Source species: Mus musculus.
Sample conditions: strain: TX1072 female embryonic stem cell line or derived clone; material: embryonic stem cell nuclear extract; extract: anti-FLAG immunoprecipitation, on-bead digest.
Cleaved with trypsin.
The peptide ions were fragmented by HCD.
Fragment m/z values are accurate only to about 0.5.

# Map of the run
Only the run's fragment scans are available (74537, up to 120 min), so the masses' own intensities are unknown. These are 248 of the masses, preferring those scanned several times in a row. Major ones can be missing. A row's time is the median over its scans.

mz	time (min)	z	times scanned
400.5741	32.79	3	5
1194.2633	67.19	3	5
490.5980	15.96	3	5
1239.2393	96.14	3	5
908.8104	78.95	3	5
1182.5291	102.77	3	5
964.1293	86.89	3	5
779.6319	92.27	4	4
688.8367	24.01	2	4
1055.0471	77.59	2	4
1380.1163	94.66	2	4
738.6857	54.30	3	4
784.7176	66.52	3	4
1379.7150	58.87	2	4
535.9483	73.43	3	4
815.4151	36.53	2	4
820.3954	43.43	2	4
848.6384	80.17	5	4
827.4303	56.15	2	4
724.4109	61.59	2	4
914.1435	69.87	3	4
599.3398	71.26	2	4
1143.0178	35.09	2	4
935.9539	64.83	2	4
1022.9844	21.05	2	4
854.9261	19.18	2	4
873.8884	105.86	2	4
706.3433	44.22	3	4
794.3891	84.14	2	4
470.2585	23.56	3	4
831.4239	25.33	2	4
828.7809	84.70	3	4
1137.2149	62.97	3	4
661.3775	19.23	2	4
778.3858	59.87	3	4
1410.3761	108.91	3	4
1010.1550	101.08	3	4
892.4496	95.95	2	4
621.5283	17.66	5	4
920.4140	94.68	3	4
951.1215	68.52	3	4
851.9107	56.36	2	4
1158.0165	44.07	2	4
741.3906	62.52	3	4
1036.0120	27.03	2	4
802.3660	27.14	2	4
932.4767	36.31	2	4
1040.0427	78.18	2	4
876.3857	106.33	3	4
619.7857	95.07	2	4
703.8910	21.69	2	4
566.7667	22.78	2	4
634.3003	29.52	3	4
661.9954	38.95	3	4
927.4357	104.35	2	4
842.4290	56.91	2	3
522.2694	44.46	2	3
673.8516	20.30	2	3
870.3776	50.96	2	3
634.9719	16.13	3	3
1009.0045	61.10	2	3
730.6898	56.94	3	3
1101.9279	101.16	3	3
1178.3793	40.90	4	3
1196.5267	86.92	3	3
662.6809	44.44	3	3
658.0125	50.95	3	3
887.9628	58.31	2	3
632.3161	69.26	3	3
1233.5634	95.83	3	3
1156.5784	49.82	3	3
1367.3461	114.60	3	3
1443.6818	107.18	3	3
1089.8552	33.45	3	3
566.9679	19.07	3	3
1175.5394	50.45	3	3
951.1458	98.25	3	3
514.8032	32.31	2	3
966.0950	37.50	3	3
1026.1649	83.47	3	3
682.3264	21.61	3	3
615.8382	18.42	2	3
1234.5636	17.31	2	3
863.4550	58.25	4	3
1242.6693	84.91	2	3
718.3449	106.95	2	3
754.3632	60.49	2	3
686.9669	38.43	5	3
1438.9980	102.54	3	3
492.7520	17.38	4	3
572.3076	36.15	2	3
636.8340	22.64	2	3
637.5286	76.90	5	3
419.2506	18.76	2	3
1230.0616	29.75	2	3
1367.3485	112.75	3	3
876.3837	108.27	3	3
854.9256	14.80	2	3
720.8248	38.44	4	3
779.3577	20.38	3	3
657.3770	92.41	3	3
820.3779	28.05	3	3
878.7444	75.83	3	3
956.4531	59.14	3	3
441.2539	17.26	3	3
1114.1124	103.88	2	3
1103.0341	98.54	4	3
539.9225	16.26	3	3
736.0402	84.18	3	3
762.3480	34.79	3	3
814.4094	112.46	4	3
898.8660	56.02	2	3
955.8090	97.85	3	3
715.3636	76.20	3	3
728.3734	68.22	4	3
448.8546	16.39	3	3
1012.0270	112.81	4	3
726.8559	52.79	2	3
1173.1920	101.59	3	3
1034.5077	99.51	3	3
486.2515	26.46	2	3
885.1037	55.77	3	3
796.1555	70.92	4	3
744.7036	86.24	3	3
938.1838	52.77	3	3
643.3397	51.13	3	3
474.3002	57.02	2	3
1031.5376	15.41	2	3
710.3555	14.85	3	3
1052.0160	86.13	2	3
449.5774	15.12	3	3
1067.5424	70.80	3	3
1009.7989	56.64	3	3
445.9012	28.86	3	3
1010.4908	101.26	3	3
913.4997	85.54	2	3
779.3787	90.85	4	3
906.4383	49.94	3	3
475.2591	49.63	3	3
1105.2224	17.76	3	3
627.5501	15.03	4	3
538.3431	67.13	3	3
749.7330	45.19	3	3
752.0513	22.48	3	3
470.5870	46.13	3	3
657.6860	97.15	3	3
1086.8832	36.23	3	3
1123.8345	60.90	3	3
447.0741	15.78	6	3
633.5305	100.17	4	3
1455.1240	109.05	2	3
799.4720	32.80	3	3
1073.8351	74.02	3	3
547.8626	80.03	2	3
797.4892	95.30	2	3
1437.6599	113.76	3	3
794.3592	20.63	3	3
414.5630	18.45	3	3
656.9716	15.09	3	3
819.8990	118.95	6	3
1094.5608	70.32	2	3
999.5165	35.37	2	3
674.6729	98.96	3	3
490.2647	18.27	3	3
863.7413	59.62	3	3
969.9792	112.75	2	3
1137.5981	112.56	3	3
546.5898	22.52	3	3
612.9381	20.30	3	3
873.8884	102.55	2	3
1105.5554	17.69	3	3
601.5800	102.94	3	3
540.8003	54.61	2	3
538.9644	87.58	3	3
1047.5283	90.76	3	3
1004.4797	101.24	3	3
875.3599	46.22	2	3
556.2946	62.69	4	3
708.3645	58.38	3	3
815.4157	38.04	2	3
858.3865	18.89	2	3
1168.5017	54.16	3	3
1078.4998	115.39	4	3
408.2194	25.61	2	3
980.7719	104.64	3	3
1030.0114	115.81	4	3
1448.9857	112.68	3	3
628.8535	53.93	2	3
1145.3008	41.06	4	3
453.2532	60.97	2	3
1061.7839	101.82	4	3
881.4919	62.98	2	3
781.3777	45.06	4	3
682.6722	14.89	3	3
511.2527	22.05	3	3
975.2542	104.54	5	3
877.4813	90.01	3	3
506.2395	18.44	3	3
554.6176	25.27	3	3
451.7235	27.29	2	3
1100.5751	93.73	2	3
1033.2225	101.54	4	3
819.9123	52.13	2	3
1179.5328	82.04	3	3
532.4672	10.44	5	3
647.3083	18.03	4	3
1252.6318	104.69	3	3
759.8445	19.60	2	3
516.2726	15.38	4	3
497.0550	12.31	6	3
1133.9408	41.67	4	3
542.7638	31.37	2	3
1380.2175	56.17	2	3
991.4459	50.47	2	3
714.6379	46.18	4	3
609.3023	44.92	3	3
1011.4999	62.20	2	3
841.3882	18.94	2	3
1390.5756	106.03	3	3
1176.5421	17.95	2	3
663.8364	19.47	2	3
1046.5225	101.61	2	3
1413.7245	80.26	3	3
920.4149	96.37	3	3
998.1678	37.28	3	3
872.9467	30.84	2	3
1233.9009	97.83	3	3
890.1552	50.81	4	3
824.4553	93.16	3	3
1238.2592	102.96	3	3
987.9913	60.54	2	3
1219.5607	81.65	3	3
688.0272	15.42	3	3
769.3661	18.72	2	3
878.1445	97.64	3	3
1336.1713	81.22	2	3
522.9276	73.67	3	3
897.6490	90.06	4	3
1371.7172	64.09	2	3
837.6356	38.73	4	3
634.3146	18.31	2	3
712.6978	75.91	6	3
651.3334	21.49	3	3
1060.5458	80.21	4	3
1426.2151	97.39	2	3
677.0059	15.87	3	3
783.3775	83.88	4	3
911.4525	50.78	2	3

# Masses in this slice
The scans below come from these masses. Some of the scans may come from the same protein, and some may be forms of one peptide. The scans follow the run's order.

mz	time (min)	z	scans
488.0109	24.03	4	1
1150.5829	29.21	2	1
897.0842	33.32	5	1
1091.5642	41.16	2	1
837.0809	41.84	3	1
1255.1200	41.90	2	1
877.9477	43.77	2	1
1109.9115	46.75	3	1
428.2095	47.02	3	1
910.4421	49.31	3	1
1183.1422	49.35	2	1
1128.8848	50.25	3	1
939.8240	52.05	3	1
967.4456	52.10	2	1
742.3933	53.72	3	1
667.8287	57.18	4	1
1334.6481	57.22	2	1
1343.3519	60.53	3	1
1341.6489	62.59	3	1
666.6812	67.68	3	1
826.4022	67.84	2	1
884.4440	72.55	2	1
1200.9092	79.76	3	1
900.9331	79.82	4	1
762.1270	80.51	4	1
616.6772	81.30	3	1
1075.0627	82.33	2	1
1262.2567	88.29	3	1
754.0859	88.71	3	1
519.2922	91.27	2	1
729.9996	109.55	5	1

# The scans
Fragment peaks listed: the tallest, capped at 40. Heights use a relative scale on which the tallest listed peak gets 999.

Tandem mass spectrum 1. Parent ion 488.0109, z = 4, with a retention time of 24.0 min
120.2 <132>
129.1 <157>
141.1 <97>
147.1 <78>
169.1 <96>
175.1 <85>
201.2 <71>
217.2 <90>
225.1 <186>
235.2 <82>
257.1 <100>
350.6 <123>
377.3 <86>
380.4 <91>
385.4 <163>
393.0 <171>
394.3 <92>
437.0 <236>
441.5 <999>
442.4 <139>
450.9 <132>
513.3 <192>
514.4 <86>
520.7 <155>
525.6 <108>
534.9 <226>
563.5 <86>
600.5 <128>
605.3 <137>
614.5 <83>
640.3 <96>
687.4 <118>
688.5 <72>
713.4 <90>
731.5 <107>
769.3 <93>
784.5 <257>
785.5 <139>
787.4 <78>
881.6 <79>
Assigned peaks: y1 (147.1); y4 (513.3); y5 (600.5); y6 (687.4); y7 (784.5); y8 (881.6); y8^2+ (441.5); y10^2+ (525.6); b2 (225.1); b6 (640.3); b7 (787.4); b10^2+ (534.9); y1-18 (129.1); b7-18 (769.3); b8^2+ or b13^3+ (450.9); imm(F) (120.2); y4 iso1 (514.4); y7 iso1 (785.5)
Top hit: SHDGDKFIPAPPSSPLRK, probability 99%
From: CCR4-NOT transcription complex subunit 10 (Cnot10, Q8BH15)

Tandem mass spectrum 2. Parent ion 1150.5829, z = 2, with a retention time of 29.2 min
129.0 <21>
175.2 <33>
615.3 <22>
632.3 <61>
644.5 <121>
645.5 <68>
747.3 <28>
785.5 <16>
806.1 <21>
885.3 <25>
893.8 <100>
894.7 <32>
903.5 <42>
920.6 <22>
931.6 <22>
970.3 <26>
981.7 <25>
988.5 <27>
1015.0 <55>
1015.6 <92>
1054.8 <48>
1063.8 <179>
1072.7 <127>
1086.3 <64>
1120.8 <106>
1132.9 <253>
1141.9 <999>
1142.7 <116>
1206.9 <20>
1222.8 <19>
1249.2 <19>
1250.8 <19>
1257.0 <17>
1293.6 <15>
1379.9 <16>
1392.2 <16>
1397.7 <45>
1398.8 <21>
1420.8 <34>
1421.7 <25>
Assigned peaks: y1 (175.2); y5 (632.3); y6 (747.3); y7 (903.5); y18^2+ (1086.3); b12 (1397.7); b18^2+ (1063.8); y7-18 (885.3); precursor-18^2+ (1141.9); b12 iso1 (1398.8)
Top hit: ESRLEVQQLQADRDSLQER, probability 90%
From: Nestin (Nes, Q6P5H2)

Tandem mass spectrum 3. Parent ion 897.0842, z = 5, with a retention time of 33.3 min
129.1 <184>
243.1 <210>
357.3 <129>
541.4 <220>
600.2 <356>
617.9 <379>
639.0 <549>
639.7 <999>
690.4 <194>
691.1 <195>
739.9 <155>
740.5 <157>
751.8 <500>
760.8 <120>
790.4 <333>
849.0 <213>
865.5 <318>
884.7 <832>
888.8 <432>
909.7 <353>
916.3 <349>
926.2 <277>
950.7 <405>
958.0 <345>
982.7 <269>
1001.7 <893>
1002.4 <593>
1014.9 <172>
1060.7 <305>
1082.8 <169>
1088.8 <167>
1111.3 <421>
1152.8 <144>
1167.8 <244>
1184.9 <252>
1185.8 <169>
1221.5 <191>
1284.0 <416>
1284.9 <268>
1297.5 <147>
Assigned peaks: no assignments
Top hit: none found

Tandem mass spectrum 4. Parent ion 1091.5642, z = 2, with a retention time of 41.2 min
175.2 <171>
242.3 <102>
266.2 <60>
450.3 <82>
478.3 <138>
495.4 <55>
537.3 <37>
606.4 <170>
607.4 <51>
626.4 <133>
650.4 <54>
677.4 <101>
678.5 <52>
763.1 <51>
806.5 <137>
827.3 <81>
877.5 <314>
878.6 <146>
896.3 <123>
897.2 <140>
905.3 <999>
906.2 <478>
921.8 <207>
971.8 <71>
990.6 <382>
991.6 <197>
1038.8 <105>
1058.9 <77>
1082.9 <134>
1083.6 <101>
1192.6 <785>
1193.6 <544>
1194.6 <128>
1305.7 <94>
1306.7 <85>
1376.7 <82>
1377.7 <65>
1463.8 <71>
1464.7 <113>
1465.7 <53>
Assigned peaks: y1 (175.2); y4 (626.4); y10 (1192.6); y11 (1305.7); y12 (1376.7); y16^2+ (921.8); b3 (242.3); b5 (478.3); b6 (606.4); b7 (677.4); b8 (806.5); b9 (877.5); b10 (990.6); a5 (450.3); precursor-18^2+ (1082.9); b6 iso1 (607.4); b7 iso1 (678.5); b9 iso1 (878.6); b10 iso1 (991.6); y10 iso1 (1193.6); y11 iso1 (1306.7); y12 iso1 (1377.7)
Top hit: AVAVHQAEALPGPSLDQWHR, probability 99%
From: ADP-ribosylation factor-like protein 6-interacting protein 4 (Arl6ip4, Q9JM93)

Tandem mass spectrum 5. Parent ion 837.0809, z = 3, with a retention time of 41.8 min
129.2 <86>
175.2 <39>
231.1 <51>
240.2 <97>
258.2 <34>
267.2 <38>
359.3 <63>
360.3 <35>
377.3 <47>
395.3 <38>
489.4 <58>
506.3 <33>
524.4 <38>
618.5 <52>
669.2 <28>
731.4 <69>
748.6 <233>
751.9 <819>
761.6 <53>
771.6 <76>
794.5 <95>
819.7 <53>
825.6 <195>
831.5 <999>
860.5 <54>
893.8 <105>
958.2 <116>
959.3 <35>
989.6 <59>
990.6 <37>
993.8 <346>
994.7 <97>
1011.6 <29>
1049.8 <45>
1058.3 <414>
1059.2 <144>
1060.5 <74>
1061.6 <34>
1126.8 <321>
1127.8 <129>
Assigned peaks: y1 (175.2); y5 (489.4); y6 (618.5); y7 (731.4); y8 (860.5); y9 (989.6); y10 (1060.5); y16^2+ (893.8); y17^2+ (958.2); y18^2+ (993.8); y19^2+ (1058.3); y20^2+ (1126.8); y21^3+ (794.5); b2 (258.2); b3 (395.3); b4 (524.4); b11^2+ (669.2); b14^2+ (825.6); b2-18 (240.2); b3-18 (377.3); b4-18 (506.3); y20^3+ or b13-18^2+ (751.9); precursor-18^3+ (831.5); y9 iso1 (990.6); y10 iso1 (1061.6)
Top hit: EKHEAEVQRDNLAEELESVAGR, probability 99%
From: Nestin (Nes, Q6P5H2)

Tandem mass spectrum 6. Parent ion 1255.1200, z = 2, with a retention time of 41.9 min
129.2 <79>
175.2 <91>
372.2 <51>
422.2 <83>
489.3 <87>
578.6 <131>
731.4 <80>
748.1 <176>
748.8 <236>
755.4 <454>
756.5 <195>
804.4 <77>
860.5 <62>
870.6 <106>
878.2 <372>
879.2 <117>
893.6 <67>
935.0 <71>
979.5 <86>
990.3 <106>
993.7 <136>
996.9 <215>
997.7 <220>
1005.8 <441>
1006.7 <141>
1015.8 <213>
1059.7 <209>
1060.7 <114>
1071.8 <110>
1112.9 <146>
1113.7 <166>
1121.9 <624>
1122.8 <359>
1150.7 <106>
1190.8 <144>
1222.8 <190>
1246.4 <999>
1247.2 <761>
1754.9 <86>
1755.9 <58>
Same neutral mass as scan 5, in a different charge state and at about the same time. The peaks in common include that scan's y1, y5, y7, y8, y16^2+ and y18^2+.
Assigned peaks: y1 (175.2); y5 (489.3); y7 (731.4); y8 (860.5); y16^2+ (893.6); y18^2+ (993.7); y21^2+ (1190.8); b10 (1222.8); precursor-18^2+ (1246.4)
Top hit: EKHEAEVQRDNLAEELESVAGR, probability 90%
From: Nestin (Nes, Q6P5H2)

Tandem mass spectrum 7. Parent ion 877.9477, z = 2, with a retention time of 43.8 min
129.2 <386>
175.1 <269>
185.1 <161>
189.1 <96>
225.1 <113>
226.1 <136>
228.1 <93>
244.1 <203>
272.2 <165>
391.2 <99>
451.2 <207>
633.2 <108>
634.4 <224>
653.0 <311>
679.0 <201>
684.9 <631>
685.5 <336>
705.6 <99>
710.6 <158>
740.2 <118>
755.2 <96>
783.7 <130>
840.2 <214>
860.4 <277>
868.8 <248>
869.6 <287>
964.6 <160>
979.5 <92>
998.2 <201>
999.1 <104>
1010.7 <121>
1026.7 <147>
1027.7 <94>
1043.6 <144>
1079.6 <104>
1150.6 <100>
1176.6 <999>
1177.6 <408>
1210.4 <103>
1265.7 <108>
Assigned peaks: y1 (175.1); y5 (634.4); y6 (705.6); y8 (964.6); y9 (1079.6); y10 (1176.6); y11^2+ (653.0); y12^2+ (710.6); b2 (189.1); b4 (451.2); precursor-18^2+ (868.8); y10 iso1 (1177.6)
Top hit: TSFDKPDQMAALFKR, probability 99%
From: Nck-associated protein 1 (Nckap1, P28660)

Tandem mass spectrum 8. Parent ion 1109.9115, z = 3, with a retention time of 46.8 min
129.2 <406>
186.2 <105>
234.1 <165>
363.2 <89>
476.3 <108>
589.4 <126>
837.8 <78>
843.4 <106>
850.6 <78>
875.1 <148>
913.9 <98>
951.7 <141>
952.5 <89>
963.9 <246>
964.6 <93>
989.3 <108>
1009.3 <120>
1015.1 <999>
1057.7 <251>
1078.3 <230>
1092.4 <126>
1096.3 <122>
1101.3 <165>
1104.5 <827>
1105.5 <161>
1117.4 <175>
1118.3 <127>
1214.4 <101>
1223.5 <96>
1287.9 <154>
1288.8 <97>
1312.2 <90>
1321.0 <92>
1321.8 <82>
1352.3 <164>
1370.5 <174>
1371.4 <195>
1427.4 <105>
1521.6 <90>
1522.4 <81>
Assigned peaks: y2 (234.1); y3 (363.2); y4 (476.3); y5 (589.4); y21^2+ (1223.5); y22^2+ (1287.9); y26^2+ (1521.6); b17^2+ (963.9); b22^3+ (843.4); b23^2+ (1321.0); b24^2+ (1370.5); b24^3+ (913.9); b25^3+ (951.7); b26^3+ (989.3); y1-18 (129.2); y15-18^2+ (850.6); b22-17^3+ (837.8)
Top hit: TGKPLEKENQESLRSLDENQETIVLLESK, probability 90%
From: Nestin (Nes, Q6P5H2)

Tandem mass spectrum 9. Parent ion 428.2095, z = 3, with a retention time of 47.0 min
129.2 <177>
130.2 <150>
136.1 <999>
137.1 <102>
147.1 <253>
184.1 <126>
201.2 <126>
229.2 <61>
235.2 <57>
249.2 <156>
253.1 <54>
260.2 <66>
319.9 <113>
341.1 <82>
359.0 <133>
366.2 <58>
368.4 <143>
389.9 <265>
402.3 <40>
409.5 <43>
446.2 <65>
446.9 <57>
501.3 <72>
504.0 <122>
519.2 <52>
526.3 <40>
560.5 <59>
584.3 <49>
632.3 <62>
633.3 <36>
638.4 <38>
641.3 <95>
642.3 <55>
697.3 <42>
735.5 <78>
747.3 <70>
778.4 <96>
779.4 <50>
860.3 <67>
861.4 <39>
Assigned peaks: y1 (147.1); y2 (260.2); y4 (526.3); y5 (641.3); y6 (778.4); y6^2+ (389.9); y7^2+ (446.2); y8^2+ (504.0); b5 (642.3); b7 (860.3); y1-18 (129.2); a2 (249.2); imm(Y) (136.1); y6 iso1 (779.4); b7 iso1 (861.4)
Top hit: YLDLHDCYLK, probability 99%
From: Splicing factor 3A subunit 3 (Sf3a3, Q9D554)

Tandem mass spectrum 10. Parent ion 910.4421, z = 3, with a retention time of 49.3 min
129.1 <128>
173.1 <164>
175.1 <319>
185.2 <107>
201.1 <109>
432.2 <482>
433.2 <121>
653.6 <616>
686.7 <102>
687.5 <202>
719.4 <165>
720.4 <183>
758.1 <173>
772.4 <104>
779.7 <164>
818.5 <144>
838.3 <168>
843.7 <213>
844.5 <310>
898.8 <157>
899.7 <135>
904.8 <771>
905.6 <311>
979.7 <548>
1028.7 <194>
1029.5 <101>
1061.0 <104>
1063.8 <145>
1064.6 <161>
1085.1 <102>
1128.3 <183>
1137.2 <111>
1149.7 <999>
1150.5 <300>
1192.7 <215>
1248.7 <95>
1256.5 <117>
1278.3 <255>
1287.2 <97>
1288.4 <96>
Assigned peaks: y1 (175.1); y3 (432.2); y13^2+ (779.7); y17^2+ (979.7); y17^3+ (653.6); y20^3+ (758.1); b2 (201.1); b21^2+ (1149.7); b23^2+ (1278.3); a2 (173.1); b7 or b15^2+ (772.4); precursor-18^3+ (904.8); y3 iso1 (433.2)
Top hit: SLQEQADAAEERAGSLQRELDQER, probability 90%
From: Tropomyosin 1, alpha (Tpm1, E9Q455)

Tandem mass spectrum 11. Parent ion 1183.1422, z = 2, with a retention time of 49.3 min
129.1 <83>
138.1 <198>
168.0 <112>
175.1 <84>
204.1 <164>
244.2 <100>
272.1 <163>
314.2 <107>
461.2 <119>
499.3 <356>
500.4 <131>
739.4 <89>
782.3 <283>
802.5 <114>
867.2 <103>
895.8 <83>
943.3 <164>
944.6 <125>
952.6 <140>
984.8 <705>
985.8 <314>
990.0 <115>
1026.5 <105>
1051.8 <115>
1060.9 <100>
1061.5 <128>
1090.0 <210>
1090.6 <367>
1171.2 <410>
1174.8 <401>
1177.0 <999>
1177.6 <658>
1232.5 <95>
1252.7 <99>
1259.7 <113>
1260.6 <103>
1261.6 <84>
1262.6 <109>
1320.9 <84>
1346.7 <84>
Assigned peaks: y2 (244.2); y14^2+ (782.3); y16^2+ (895.8); y17^2+ (952.6); y18^2+ (1026.5); y19^2+ (1090.6); b3 (314.2); b4 (461.2); b7 (802.5); y1-18 (129.1)
Top hit: AIEFLNNPPEEAPRKPGIFPK isolated at M+1, probability 90%
From: La-related protein 7 (Larp7, Q05CL8)

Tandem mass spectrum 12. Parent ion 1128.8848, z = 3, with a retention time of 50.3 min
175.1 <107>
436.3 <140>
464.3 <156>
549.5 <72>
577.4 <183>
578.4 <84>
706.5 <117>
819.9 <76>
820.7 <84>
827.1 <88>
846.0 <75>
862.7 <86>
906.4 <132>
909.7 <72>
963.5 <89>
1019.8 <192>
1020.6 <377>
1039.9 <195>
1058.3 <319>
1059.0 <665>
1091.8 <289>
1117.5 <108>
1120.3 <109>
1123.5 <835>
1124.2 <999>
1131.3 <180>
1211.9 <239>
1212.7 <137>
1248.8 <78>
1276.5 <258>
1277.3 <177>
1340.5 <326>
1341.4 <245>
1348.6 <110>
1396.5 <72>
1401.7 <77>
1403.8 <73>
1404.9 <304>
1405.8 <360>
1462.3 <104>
Assigned peaks: y1 (175.1); y11 (1348.6); y15^2+ (909.7); y17^2+ (1039.9); y20^2+ (1211.9); y21^2+ (1276.5); y22^2+ (1340.5); y23^2+ (1404.9); y25^3+ (1020.6); y26^3+ (1058.3); b4 (464.3); b5 (577.4); b6 (706.5); b8 (963.5); b14^2+ (862.7); b15^2+ (906.4); y23-17^2+ (1396.5); a4 (436.3); a5 (549.5); b5 iso1 (578.4)
Top hit: IVNHLEKESQEFLRSPEAEEEEEQVMVR, probability 90%
From: Nestin (Nes, Q6P5H2)

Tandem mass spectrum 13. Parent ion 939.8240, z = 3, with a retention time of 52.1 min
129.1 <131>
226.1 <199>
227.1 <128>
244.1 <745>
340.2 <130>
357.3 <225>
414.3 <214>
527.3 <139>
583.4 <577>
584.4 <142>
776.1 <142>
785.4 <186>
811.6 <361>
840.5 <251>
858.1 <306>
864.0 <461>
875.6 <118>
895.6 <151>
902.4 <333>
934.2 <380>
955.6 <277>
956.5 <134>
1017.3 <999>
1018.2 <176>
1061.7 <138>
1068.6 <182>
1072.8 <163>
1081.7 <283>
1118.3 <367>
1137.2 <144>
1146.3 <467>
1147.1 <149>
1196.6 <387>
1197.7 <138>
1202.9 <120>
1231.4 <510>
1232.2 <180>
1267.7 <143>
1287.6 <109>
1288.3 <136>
Assigned peaks: y2 (244.1); y3 (357.3); y5 (583.4); y8 (840.5); y9 (955.6); y10 (1068.6); y13 (1267.7); y20^2+ (1017.3); y21^2+ (1081.7); y22^2+ (1146.3); y23^2+ (1202.9); y25^3+ (864.0); y26^3+ (902.4); b4 (414.3); b5 (527.3); b7 (785.4); b14^2+ (776.1); b17^2+ (875.6); b21^2+ (1061.7); b22^2+ (1118.3); b25^2+ (1287.6); y1-18 (129.1); y2-18 (226.1); y21-18^2+ (1072.8); y22-18^2+ (1137.2); b3-17 or y3-17 (340.2); y16^2+ or b15^2+ (811.6); b11 or y12 (1196.6); y24^2+ or b24^2+ (1231.4); precursor-18^3+ (934.2); y5 iso1 (584.4); y9 iso1 (956.5)
Top hit: IDQGLEEPGKEPKEAGALDSGIPELPK, probability 99%
From: Nestin (Nes, Q6P5H2)

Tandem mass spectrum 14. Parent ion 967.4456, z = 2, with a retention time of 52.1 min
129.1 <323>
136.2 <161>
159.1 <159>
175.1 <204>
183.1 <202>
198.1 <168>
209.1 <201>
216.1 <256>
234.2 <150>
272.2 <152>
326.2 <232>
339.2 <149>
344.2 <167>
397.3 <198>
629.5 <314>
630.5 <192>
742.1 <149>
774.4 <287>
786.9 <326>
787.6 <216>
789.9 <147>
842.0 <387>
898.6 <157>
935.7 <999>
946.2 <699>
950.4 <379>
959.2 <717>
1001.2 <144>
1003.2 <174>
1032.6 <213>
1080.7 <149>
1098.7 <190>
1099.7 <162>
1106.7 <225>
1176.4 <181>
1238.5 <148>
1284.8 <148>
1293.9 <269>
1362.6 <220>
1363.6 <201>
Assigned peaks: no assignments
Top hit: unknown

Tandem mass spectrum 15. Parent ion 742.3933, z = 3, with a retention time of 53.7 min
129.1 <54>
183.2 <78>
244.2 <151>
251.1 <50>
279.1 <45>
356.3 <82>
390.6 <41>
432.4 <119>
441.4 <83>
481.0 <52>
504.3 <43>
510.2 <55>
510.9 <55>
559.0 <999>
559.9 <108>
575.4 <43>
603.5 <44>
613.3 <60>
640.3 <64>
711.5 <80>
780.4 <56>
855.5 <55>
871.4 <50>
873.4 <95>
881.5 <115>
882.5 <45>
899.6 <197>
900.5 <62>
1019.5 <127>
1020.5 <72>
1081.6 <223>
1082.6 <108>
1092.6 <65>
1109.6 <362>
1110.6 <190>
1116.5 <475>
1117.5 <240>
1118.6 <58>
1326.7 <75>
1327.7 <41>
Assigned peaks: y2 (244.2); y4 (504.3); y5 (575.4); y9 (1019.5); y10 (1116.5); y10^2+ (559.0); y12 (1326.7); b6 (640.3); b7 (711.5); b7^2+ (356.3); b9 (899.6); b11 (1109.6); y1-18 (129.1); b8-18 (780.4); b9-18 (881.5); b9-18^2+ (441.4); b11-17 (1092.6); a11 (1081.6); y9 iso1 (1020.5); b11 iso1 (1110.6); y10 iso1 (1117.5); y12 iso1 (1327.7)
Top hit: ARTPTLASTPIPPMSEAPYPK, probability 90%
From: Nestin (Nes, Q6P5H2)

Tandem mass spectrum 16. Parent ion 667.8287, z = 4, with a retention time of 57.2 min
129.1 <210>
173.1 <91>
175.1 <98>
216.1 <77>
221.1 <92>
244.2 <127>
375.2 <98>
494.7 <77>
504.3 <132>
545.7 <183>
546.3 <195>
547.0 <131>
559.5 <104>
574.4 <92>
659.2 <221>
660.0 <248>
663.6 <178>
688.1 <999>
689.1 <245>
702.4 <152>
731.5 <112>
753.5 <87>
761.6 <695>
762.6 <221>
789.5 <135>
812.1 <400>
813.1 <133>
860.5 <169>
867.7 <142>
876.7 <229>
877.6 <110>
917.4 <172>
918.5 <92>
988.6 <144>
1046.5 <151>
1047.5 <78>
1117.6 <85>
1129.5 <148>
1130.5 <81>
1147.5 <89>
Assigned peaks: y1 (175.1); y3 (375.2); y4 (504.3); y6 (731.5); y7 (860.5); y8 (988.6); y8^2+ (494.7); y9 (1117.6); y9^2+ (559.5); y12^2+ (688.1); y13^2+ (761.6); y14^2+ (812.1); y15^2+ (876.7); b2 (216.1); b6 (702.4); b7 (789.5); b8 (917.4); b9 (1046.5); b10^2+ (574.4); y15-18^2+ (867.7); b10-18 (1129.5); b10 or b20^2+ (1147.5); precursor-18^4+ (663.6); b8 iso1 (918.5); b9 iso1 (1047.5)
Top hit: KSLEDESQETFGSLEKENLESLR, probability 99%
From: Nestin (Nes, Q6P5H2)

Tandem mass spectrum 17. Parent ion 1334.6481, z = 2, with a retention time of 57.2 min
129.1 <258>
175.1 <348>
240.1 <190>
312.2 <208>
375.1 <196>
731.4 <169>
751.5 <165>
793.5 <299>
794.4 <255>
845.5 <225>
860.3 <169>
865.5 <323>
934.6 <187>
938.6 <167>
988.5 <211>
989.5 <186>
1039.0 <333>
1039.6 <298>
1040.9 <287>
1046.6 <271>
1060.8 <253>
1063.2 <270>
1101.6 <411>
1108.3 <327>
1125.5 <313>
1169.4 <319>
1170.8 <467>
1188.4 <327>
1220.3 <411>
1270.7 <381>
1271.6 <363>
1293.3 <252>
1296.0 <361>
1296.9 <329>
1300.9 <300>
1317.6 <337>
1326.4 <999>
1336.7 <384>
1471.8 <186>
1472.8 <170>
Same neutral mass as scan 16, at another charge and at about the same time. Recurring here: that scan's b9, y1, y3, y6, y7 and y8.
Assigned peaks: y1 (175.1); y3 (375.1); y6 (731.4); y7 (860.3); y8 (988.5); y11 (1317.6); y20^2+ (1170.8); y22^2+ (1270.7); b9 (1046.6); y18-18^2+ (1039.6); b3-17 (312.2)
Top hit: KSLEDESQETFGSLEKENLESLR, probability 90%
From: Nestin (Nes, Q6P5H2)

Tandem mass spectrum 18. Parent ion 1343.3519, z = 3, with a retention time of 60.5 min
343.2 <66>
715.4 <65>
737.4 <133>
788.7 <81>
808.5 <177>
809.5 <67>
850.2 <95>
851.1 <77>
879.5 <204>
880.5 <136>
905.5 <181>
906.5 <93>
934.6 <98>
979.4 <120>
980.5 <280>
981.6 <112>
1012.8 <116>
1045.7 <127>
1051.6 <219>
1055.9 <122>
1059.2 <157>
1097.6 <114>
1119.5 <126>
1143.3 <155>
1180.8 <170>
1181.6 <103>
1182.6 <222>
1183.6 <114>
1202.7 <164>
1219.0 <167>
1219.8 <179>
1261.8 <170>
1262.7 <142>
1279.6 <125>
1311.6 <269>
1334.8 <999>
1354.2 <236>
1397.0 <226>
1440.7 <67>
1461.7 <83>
Assigned peaks: no assignments
Top hit: unknown

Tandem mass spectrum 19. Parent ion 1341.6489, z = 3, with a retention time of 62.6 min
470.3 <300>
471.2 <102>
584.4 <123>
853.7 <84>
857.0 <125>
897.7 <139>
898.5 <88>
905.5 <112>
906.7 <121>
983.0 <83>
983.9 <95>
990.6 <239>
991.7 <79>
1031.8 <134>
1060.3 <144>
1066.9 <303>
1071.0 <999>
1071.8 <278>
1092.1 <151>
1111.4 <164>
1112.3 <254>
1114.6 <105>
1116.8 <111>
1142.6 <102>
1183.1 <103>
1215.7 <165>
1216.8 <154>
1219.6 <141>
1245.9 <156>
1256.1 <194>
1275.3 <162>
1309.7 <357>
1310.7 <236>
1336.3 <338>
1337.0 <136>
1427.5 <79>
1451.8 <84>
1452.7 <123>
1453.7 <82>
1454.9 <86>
Assigned peaks: y4 (470.3); y5 (584.4); b21^2+ (1219.6); b29^3+ (1114.6); b12-18 (1309.7); y22-18^2+ or y33^3+ (1275.3); y4 iso1 (471.2); b12-18 iso1 (1310.7)
Top hit: SLAGQDQEEQKLEQETQQPLRAVEDEQMTVNPPEK, probability 60%
From: Nestin (Nes, Q6P5H2), if the peptide is right

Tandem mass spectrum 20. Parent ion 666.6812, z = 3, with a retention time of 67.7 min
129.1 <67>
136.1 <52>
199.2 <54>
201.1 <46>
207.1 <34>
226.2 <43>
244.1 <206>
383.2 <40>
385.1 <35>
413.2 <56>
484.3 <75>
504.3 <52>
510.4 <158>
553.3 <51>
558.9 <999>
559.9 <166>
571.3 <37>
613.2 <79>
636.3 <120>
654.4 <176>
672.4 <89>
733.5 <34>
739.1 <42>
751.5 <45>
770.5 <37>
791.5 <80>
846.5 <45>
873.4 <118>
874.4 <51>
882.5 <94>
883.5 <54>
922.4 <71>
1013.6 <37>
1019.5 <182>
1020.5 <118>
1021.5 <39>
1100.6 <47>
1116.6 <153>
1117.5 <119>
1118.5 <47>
Relative to scan 15, this peptide measures about 227.14 Da lighter. Shared peaks include that scan's y2, y4, y9, y10 and y10^2+. Shifted by that mass: that scan's b6 to 413.2 (b4 here), b7 to 484.3 (b5 here), b9 to 672.4 (b7 here), b11 to 882.5 (b9 here).
Assigned peaks: y2 (244.1); y4 (504.3); y7 (791.5); y8 (922.4); y9 (1019.5); y9^2+ (510.4); y10 (1116.6); y10^2+ (558.9); b2 (199.2); b4 (413.2); b5 (484.3); b6 (571.3); b7 (672.4); b9 (882.5); y1-18 (129.1); y2-18 (226.2); b6-18 (553.3); b7-18 (654.4); b8-18 (751.5); b15-18^2+ (739.1); imm(Y) (136.1); b9 iso1 (883.5); y9 iso1 (1020.5); y10 iso1 (1117.5)
Top hit: TPTLASTPIPPMSEAPYPK, probability 99%
From: Nestin (Nes, Q6P5H2)

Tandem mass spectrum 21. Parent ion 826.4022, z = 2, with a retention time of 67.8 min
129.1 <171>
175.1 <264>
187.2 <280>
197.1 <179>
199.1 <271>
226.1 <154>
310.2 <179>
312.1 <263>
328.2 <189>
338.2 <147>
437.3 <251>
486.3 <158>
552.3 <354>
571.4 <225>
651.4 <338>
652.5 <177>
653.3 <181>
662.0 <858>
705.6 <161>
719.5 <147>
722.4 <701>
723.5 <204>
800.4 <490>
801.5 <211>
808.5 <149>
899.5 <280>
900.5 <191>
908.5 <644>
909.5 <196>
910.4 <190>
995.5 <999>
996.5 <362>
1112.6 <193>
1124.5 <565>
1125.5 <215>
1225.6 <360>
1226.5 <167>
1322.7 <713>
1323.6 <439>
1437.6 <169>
Assigned peaks: y1 (175.1); y2 (338.2); y3 (437.3); y4 (552.3); y5 (651.4); y6 (722.4); y7 (908.5); y8 (995.5); y9 (1124.5); y10 (1225.6); y11 (1322.7); y11^2+ (662.0); y12 (1437.6); y12^2+ (719.5); b2-18 (197.1); b3-18 (312.1); a2 (187.2); y5 iso1 (652.5); y6 iso1 (723.5); y7 iso1 (909.5); y8 iso1 (996.5); y9 iso1 (1125.5); y10 iso1 (1226.5); y11 iso1 (1323.6)
Top hit: LTDPTESWAVDVYR, probability 99%
From: Holliday junction recognition protein (Hjurp, Q6PG16)

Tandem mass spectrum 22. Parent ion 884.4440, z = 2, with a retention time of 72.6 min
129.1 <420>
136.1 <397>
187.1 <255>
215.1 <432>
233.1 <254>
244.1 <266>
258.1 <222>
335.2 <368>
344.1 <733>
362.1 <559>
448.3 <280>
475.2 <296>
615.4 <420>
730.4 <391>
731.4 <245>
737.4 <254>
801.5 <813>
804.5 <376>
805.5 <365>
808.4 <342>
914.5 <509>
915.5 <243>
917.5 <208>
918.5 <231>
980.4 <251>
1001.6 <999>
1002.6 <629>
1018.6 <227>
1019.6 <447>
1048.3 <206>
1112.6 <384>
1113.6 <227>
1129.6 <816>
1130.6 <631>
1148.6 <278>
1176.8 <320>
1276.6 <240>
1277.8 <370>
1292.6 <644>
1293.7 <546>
Assigned peaks: no assignments
Top hit: none found

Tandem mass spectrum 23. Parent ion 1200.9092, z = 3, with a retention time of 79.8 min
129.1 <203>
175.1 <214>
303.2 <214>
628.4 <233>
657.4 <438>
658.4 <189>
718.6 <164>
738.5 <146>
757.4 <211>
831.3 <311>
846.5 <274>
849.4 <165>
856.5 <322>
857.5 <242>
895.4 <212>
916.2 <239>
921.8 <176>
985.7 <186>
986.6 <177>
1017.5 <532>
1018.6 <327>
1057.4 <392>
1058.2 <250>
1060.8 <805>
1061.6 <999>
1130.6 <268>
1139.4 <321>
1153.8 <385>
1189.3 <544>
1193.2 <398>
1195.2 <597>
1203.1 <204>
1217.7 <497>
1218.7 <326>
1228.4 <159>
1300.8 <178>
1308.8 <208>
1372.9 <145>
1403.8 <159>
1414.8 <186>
Assigned peaks: y1 (175.1); y2 (303.2); y5 (657.4); y9 (1017.5); y10 (1130.6); y11 (1217.7); y12 (1403.8); y15^2+ (831.3); y17^2+ (916.2); y25^2+ (1372.9); b8 (757.4); b9 (856.5); y5 iso1 (658.4); y9 iso1 (1018.6); y11 iso1 (1218.7)
Top hit: GQGGEEKAVEEGELLQDAVGEAWSLGSSEPKEQR isolated at M+1, probability 85%
From: Nestin (Nes, Q6P5H2)

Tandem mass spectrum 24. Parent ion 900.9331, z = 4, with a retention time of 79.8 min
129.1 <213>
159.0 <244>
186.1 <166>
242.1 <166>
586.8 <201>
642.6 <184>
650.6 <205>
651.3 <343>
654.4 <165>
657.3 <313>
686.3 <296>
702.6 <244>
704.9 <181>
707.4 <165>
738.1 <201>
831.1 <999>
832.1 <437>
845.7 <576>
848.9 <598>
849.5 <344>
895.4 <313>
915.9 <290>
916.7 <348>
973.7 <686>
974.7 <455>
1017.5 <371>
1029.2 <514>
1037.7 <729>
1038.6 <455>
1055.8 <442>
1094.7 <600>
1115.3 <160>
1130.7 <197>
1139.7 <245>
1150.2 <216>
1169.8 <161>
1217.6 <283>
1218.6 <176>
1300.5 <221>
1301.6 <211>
Assigned peaks: y5 (657.3); y9 (1017.5); y10 (1130.7); y11 (1217.6); y12^2+ (702.6); y13^2+ (738.1); y15^2+ (831.1); y17^2+ (915.9); y18^2+ (973.7); y19^2+ (1037.7); b2 (186.1); b7 (686.3); b13 (1300.5); b13^2+ (650.6); b14^2+ (707.4); imm(W) (159.0); y11 iso1 (1218.6); b13 iso1 (1301.6)
Top hit: GQGGEEKAVEEGELLQDAVGEAWSLGSSEPKEQR isolated at M+1, probability 85%
From: Nestin (Nes, Q6P5H2)

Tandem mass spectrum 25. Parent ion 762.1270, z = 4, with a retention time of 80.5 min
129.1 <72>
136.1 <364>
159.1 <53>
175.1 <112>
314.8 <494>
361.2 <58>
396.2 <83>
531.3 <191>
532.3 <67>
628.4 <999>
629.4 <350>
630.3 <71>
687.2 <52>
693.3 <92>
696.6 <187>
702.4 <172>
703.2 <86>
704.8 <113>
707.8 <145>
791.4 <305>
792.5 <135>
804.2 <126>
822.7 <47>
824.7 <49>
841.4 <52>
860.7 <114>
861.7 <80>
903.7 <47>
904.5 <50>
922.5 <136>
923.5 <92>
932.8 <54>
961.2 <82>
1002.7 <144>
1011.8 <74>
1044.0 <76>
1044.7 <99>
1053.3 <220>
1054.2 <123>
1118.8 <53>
Assigned peaks: y1 (175.1); y5 (628.4); y5^2+ (314.8); y8 (1002.7); y18^2+ (1118.8); imm(Y) (136.1); y5 iso1 (629.4)
Top hit: FDMTVLCELFNEVNMEKYPNLNLIR, probability 55%
From: HSR domain-containing protein (LOC671917, A0AAG1GJT8), if the peptide is right

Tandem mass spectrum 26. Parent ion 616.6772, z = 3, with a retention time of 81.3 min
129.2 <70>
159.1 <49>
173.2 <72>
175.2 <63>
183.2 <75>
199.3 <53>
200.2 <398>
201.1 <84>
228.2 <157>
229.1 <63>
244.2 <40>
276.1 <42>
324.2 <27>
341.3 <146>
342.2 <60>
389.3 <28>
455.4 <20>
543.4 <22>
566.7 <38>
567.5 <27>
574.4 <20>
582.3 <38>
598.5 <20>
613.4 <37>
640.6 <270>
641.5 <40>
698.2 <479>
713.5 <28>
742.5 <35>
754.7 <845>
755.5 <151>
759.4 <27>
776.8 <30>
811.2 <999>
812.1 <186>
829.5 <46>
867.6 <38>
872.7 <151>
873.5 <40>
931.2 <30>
Assigned peaks: y1 (175.2); y5 (574.4); y8 (829.5); y11^2+ (640.6); y12^2+ (698.2); y13^2+ (754.7); y14^2+ (811.2); y15^2+ (867.6); b2 (228.2); b3 (341.3); b3-17 (324.2); a2 (200.2)
Top hit: NLLIDFFRGPTVSNVR, probability 99%
From: Ribosome production factor 2 homolog (Rpf2, Q9JJ80)

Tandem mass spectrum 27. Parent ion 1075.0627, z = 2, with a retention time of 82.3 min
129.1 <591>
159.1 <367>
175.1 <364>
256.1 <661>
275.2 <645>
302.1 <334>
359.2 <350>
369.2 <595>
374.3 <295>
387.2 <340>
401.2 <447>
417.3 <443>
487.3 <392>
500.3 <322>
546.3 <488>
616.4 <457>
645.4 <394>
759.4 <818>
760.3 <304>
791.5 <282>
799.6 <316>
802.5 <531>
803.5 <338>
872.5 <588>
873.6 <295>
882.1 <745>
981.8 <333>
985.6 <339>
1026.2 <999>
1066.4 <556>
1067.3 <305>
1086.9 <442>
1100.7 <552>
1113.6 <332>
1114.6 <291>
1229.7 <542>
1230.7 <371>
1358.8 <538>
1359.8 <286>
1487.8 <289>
Assigned peaks: y2 (275.2); y3 (374.3); y4 (487.3); y5 (616.4); y6 (802.5); y9 (1100.7); y10 (1229.7); y11 (1358.8); y12 (1487.8); y14^2+ (882.1); b4 (387.2); b7 (791.5); y1-18 (129.1); b3-18 (256.1); b4-18 (369.2); b6-17 (645.4); precursor-18^2+ (1066.4); y6 iso1 (803.5); y10 iso1 (1230.7); y11 iso1 (1359.8)
Top hit: VSSIFQEEEGQIWELVKK, probability 99%
From: Nestin (Nes, Q6P5H2)

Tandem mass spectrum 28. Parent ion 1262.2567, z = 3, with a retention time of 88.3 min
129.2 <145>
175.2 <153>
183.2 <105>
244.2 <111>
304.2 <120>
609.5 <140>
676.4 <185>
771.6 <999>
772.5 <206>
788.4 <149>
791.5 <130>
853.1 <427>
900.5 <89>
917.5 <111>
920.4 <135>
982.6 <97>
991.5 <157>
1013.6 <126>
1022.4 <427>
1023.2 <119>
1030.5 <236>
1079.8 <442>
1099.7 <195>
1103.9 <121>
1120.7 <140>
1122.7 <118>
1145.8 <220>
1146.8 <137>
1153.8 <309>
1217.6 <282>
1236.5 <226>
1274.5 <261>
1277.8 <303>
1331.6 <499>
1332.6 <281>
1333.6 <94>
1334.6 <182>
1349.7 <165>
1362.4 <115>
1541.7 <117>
Assigned peaks: y1 (175.2); y2 (304.2); y5 (676.4); y6 (791.5); y7 (920.4); y8 (991.5); y9 (1120.7); y10 (1217.6); y10^2+ (609.5); y11 (1274.5); y12 (1331.6); y14 (1541.7); y14^2+ (771.6); y15^2+ (853.1); y20^2+ (1153.8); y22^2+ (1277.8); b7 (788.4)
Top hit: SSEEQNLESLITFKEESQYPLGGPEAEDQMLER isolated at M+1, probability 65% / SSEEQNLESLITFKEESQ[Deamidated]YPLGGPEAEDQMLER, probability 20%
From: Nestin (Nes, Q6P5H2)

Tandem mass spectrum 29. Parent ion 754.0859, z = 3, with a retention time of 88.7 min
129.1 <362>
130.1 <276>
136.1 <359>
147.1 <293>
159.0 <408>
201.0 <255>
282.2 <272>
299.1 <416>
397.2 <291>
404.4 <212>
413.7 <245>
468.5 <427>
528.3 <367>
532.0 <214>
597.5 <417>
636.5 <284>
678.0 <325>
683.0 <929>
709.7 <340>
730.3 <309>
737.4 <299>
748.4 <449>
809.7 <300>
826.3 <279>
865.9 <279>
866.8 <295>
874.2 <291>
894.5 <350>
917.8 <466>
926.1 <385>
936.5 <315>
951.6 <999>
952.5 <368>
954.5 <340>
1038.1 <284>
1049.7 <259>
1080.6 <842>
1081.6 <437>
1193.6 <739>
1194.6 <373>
Assigned peaks: y1 (147.1); y3 (397.2); y4 (468.5); y6 (709.7); y8 (894.5); y9 (951.6); y10 (1080.6); y11 (1193.6); y11^2+ (597.5); y16^2+ (874.2); y17^2+ (917.8); y19^2+ (1038.1); b3 (299.1); b8 (826.3); b8^2+ (413.7); b9 (954.5); y1-18 (129.1); y10-18^2+ (532.0); b3-17 (282.2); b7-18 (737.4); b9-18 (936.5); precursor-18^3+ (748.4); y9 iso1 (952.5); y10 iso1 (1081.6); y11 iso1 (1194.6)
Top hit: QGLQSQIAQILEGGQQLAHLK, probability 99%
From: Nestin (Nes, Q6P5H2)

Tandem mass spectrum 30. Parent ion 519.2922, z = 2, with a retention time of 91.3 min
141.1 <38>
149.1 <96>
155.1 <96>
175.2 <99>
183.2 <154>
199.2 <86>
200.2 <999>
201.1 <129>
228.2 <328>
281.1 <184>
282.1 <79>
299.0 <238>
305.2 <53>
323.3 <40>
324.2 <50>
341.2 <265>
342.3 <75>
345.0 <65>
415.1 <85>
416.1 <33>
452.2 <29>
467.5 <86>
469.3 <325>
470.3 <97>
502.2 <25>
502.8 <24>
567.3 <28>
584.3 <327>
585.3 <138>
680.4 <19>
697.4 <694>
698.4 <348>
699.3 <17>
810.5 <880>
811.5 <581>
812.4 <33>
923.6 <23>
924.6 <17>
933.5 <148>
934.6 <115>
Against scan 26, this peptide measures about 810.44 Da lighter. The peaks in common include scan 26's b2, b3 and y1.
Assigned peaks: y1 (175.2); y3 (469.3); y4 (584.3); y5 (697.4); y6 (810.5); y7 (923.6); b2 (228.2); b3 (341.2); y2-17 (305.2); y3-17 (452.2); y4-17 (567.3); y5-17 (680.4); b3-18 (323.3); b3-17 (324.2); a2 (200.2); y3 iso1 (470.3); y4 iso1 (585.3); y5 iso1 (698.4); y6 iso1 (811.5); y7 iso1 (924.6)
Top hit: NLLIDFFR, probability 99%
From: Ribosome production factor 2 homolog (Rpf2, Q9JJ80)

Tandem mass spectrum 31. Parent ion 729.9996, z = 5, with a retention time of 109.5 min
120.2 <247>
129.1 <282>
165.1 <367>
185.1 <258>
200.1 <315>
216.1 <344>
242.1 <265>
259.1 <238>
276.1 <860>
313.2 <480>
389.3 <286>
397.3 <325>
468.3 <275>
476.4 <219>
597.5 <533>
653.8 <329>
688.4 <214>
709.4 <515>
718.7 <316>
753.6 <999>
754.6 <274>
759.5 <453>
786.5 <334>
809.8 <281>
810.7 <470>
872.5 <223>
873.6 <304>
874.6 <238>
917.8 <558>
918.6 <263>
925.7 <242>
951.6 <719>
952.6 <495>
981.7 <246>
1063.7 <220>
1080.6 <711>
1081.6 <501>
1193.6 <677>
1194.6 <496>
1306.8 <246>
Against scan 29, the neutral mass is about 1385.73 Da heavier. Shared peaks include scan 29's y3, y4, y6, y9, y10, y11, y11^2+ and y17^2+.
Assigned peaks: y3 (397.3); y4 (468.3); y6 (709.4); y9 (951.6); y9^2+ (476.4); y10 (1080.6); y11 (1193.6); y11^2+ (597.5); y12 (1306.8); y14^2+ (753.6); y17^2+ (917.8); y18^2+ (981.7); y25^3+ (925.7); b2 (276.1); b3 (389.3); b6 (688.4); b7 (759.5); b8 (872.5); b14^2+ (786.5); y1-18 (129.1); y2-18 (242.1); b2-17 (259.1); imm(F) (120.2); y9 iso1 (952.6); y10 iso1 (1081.6)
Top hit: FQLAVEALEQEKQGLQSQIAQILEGGQQLAHLK, probability 99%
From: Nestin (Nes, Q6P5H2)

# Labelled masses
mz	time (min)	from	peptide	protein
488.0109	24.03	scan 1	SHDGDKFIPAPPSSPLRK	Cnot10
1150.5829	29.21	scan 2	ESRLEVQQLQADRDSLQER	Nes
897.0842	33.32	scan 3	not assigned	-
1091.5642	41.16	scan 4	AVAVHQAEALPGPSLDQWHR	Arl6ip4
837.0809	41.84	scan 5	EKHEAEVQRDNLAEELESVAGR	Nes
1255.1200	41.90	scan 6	EKHEAEVQRDNLAEELESVAGR	Nes
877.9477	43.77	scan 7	TSFDKPDQMAALFKR	Nckap1
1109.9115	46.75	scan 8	TGKPLEKENQESLRSLDENQETIVLLESK	Nes
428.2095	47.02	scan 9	YLDLHDCYLK	Sf3a3
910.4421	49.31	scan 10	SLQEQADAAEERAGSLQRELDQER	Tpm1
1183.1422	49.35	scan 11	AIEFLNNPPEEAPRKPGIFPK isolated at M+1	Larp7
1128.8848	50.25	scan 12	IVNHLEKESQEFLRSPEAEEEEEQVMVR	Nes
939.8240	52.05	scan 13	IDQGLEEPGKEPKEAGALDSGIPELPK	Nes
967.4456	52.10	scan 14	not assigned	-
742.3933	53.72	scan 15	ARTPTLASTPIPPMSEAPYPK	Nes
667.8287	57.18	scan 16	KSLEDESQETFGSLEKENLESLR	Nes
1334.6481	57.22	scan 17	KSLEDESQETFGSLEKENLESLR	Nes
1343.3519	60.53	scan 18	not assigned	-
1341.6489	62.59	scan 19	SLAGQDQEEQKLEQETQQPLRAVEDEQMTVNPPEK (uncertain)	Nes, if the peptide is right
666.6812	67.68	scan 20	TPTLASTPIPPMSEAPYPK	Nes
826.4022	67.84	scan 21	LTDPTESWAVDVYR	Hjurp
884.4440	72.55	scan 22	not assigned	-
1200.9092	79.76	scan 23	GQGGEEKAVEEGELLQDAVGEAWSLGSSEPKEQR isolated at M+1	Nes
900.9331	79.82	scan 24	GQGGEEKAVEEGELLQDAVGEAWSLGSSEPKEQR isolated at M+1	Nes
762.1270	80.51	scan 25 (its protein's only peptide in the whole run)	FDMTVLCELFNEVNMEKYPNLNLIR (uncertain)	HSR domain-containing protein (A0AAG1GJT8), if the peptide is right (rests on one peptide)
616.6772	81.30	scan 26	NLLIDFFRGPTVSNVR	Rpf2
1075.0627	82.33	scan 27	VSSIFQEEEGQIWELVKK	Nes
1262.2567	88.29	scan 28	SSEEQNLESLITFKEESQYPLGGPEAEDQMLER isolated at M+1 (uncertain)	Nes
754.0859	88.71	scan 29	QGLQSQIAQILEGGQQLAHLK	Nes
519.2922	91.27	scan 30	NLLIDFFR	Rpf2
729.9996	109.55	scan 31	FQLAVEALEQEKQGLQSQIAQILEGGQQLAHLK	Nes

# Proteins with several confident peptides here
- Scans 2, 5, 6, 8, 12, 13, 15, 16, 17, 20, 23, 24, 27, 28, 29 and 31: 13 peptides of Nestin (Nes, Q6P5H2). These scans cover residues 73-94, 221-239, 261-293, 381-401, 483-500, 644-676, 827-855, 949-976, 1009-1031, 1264-1297 and 1390-1416 of its 1864 residues. Scan 19 may belong here too.
- Scans 26 and 30: 2 peptides of Ribosome production factor 2 homolog (Rpf2, Q9JJ80). These scans cover residues 161-176 of its 306 residues.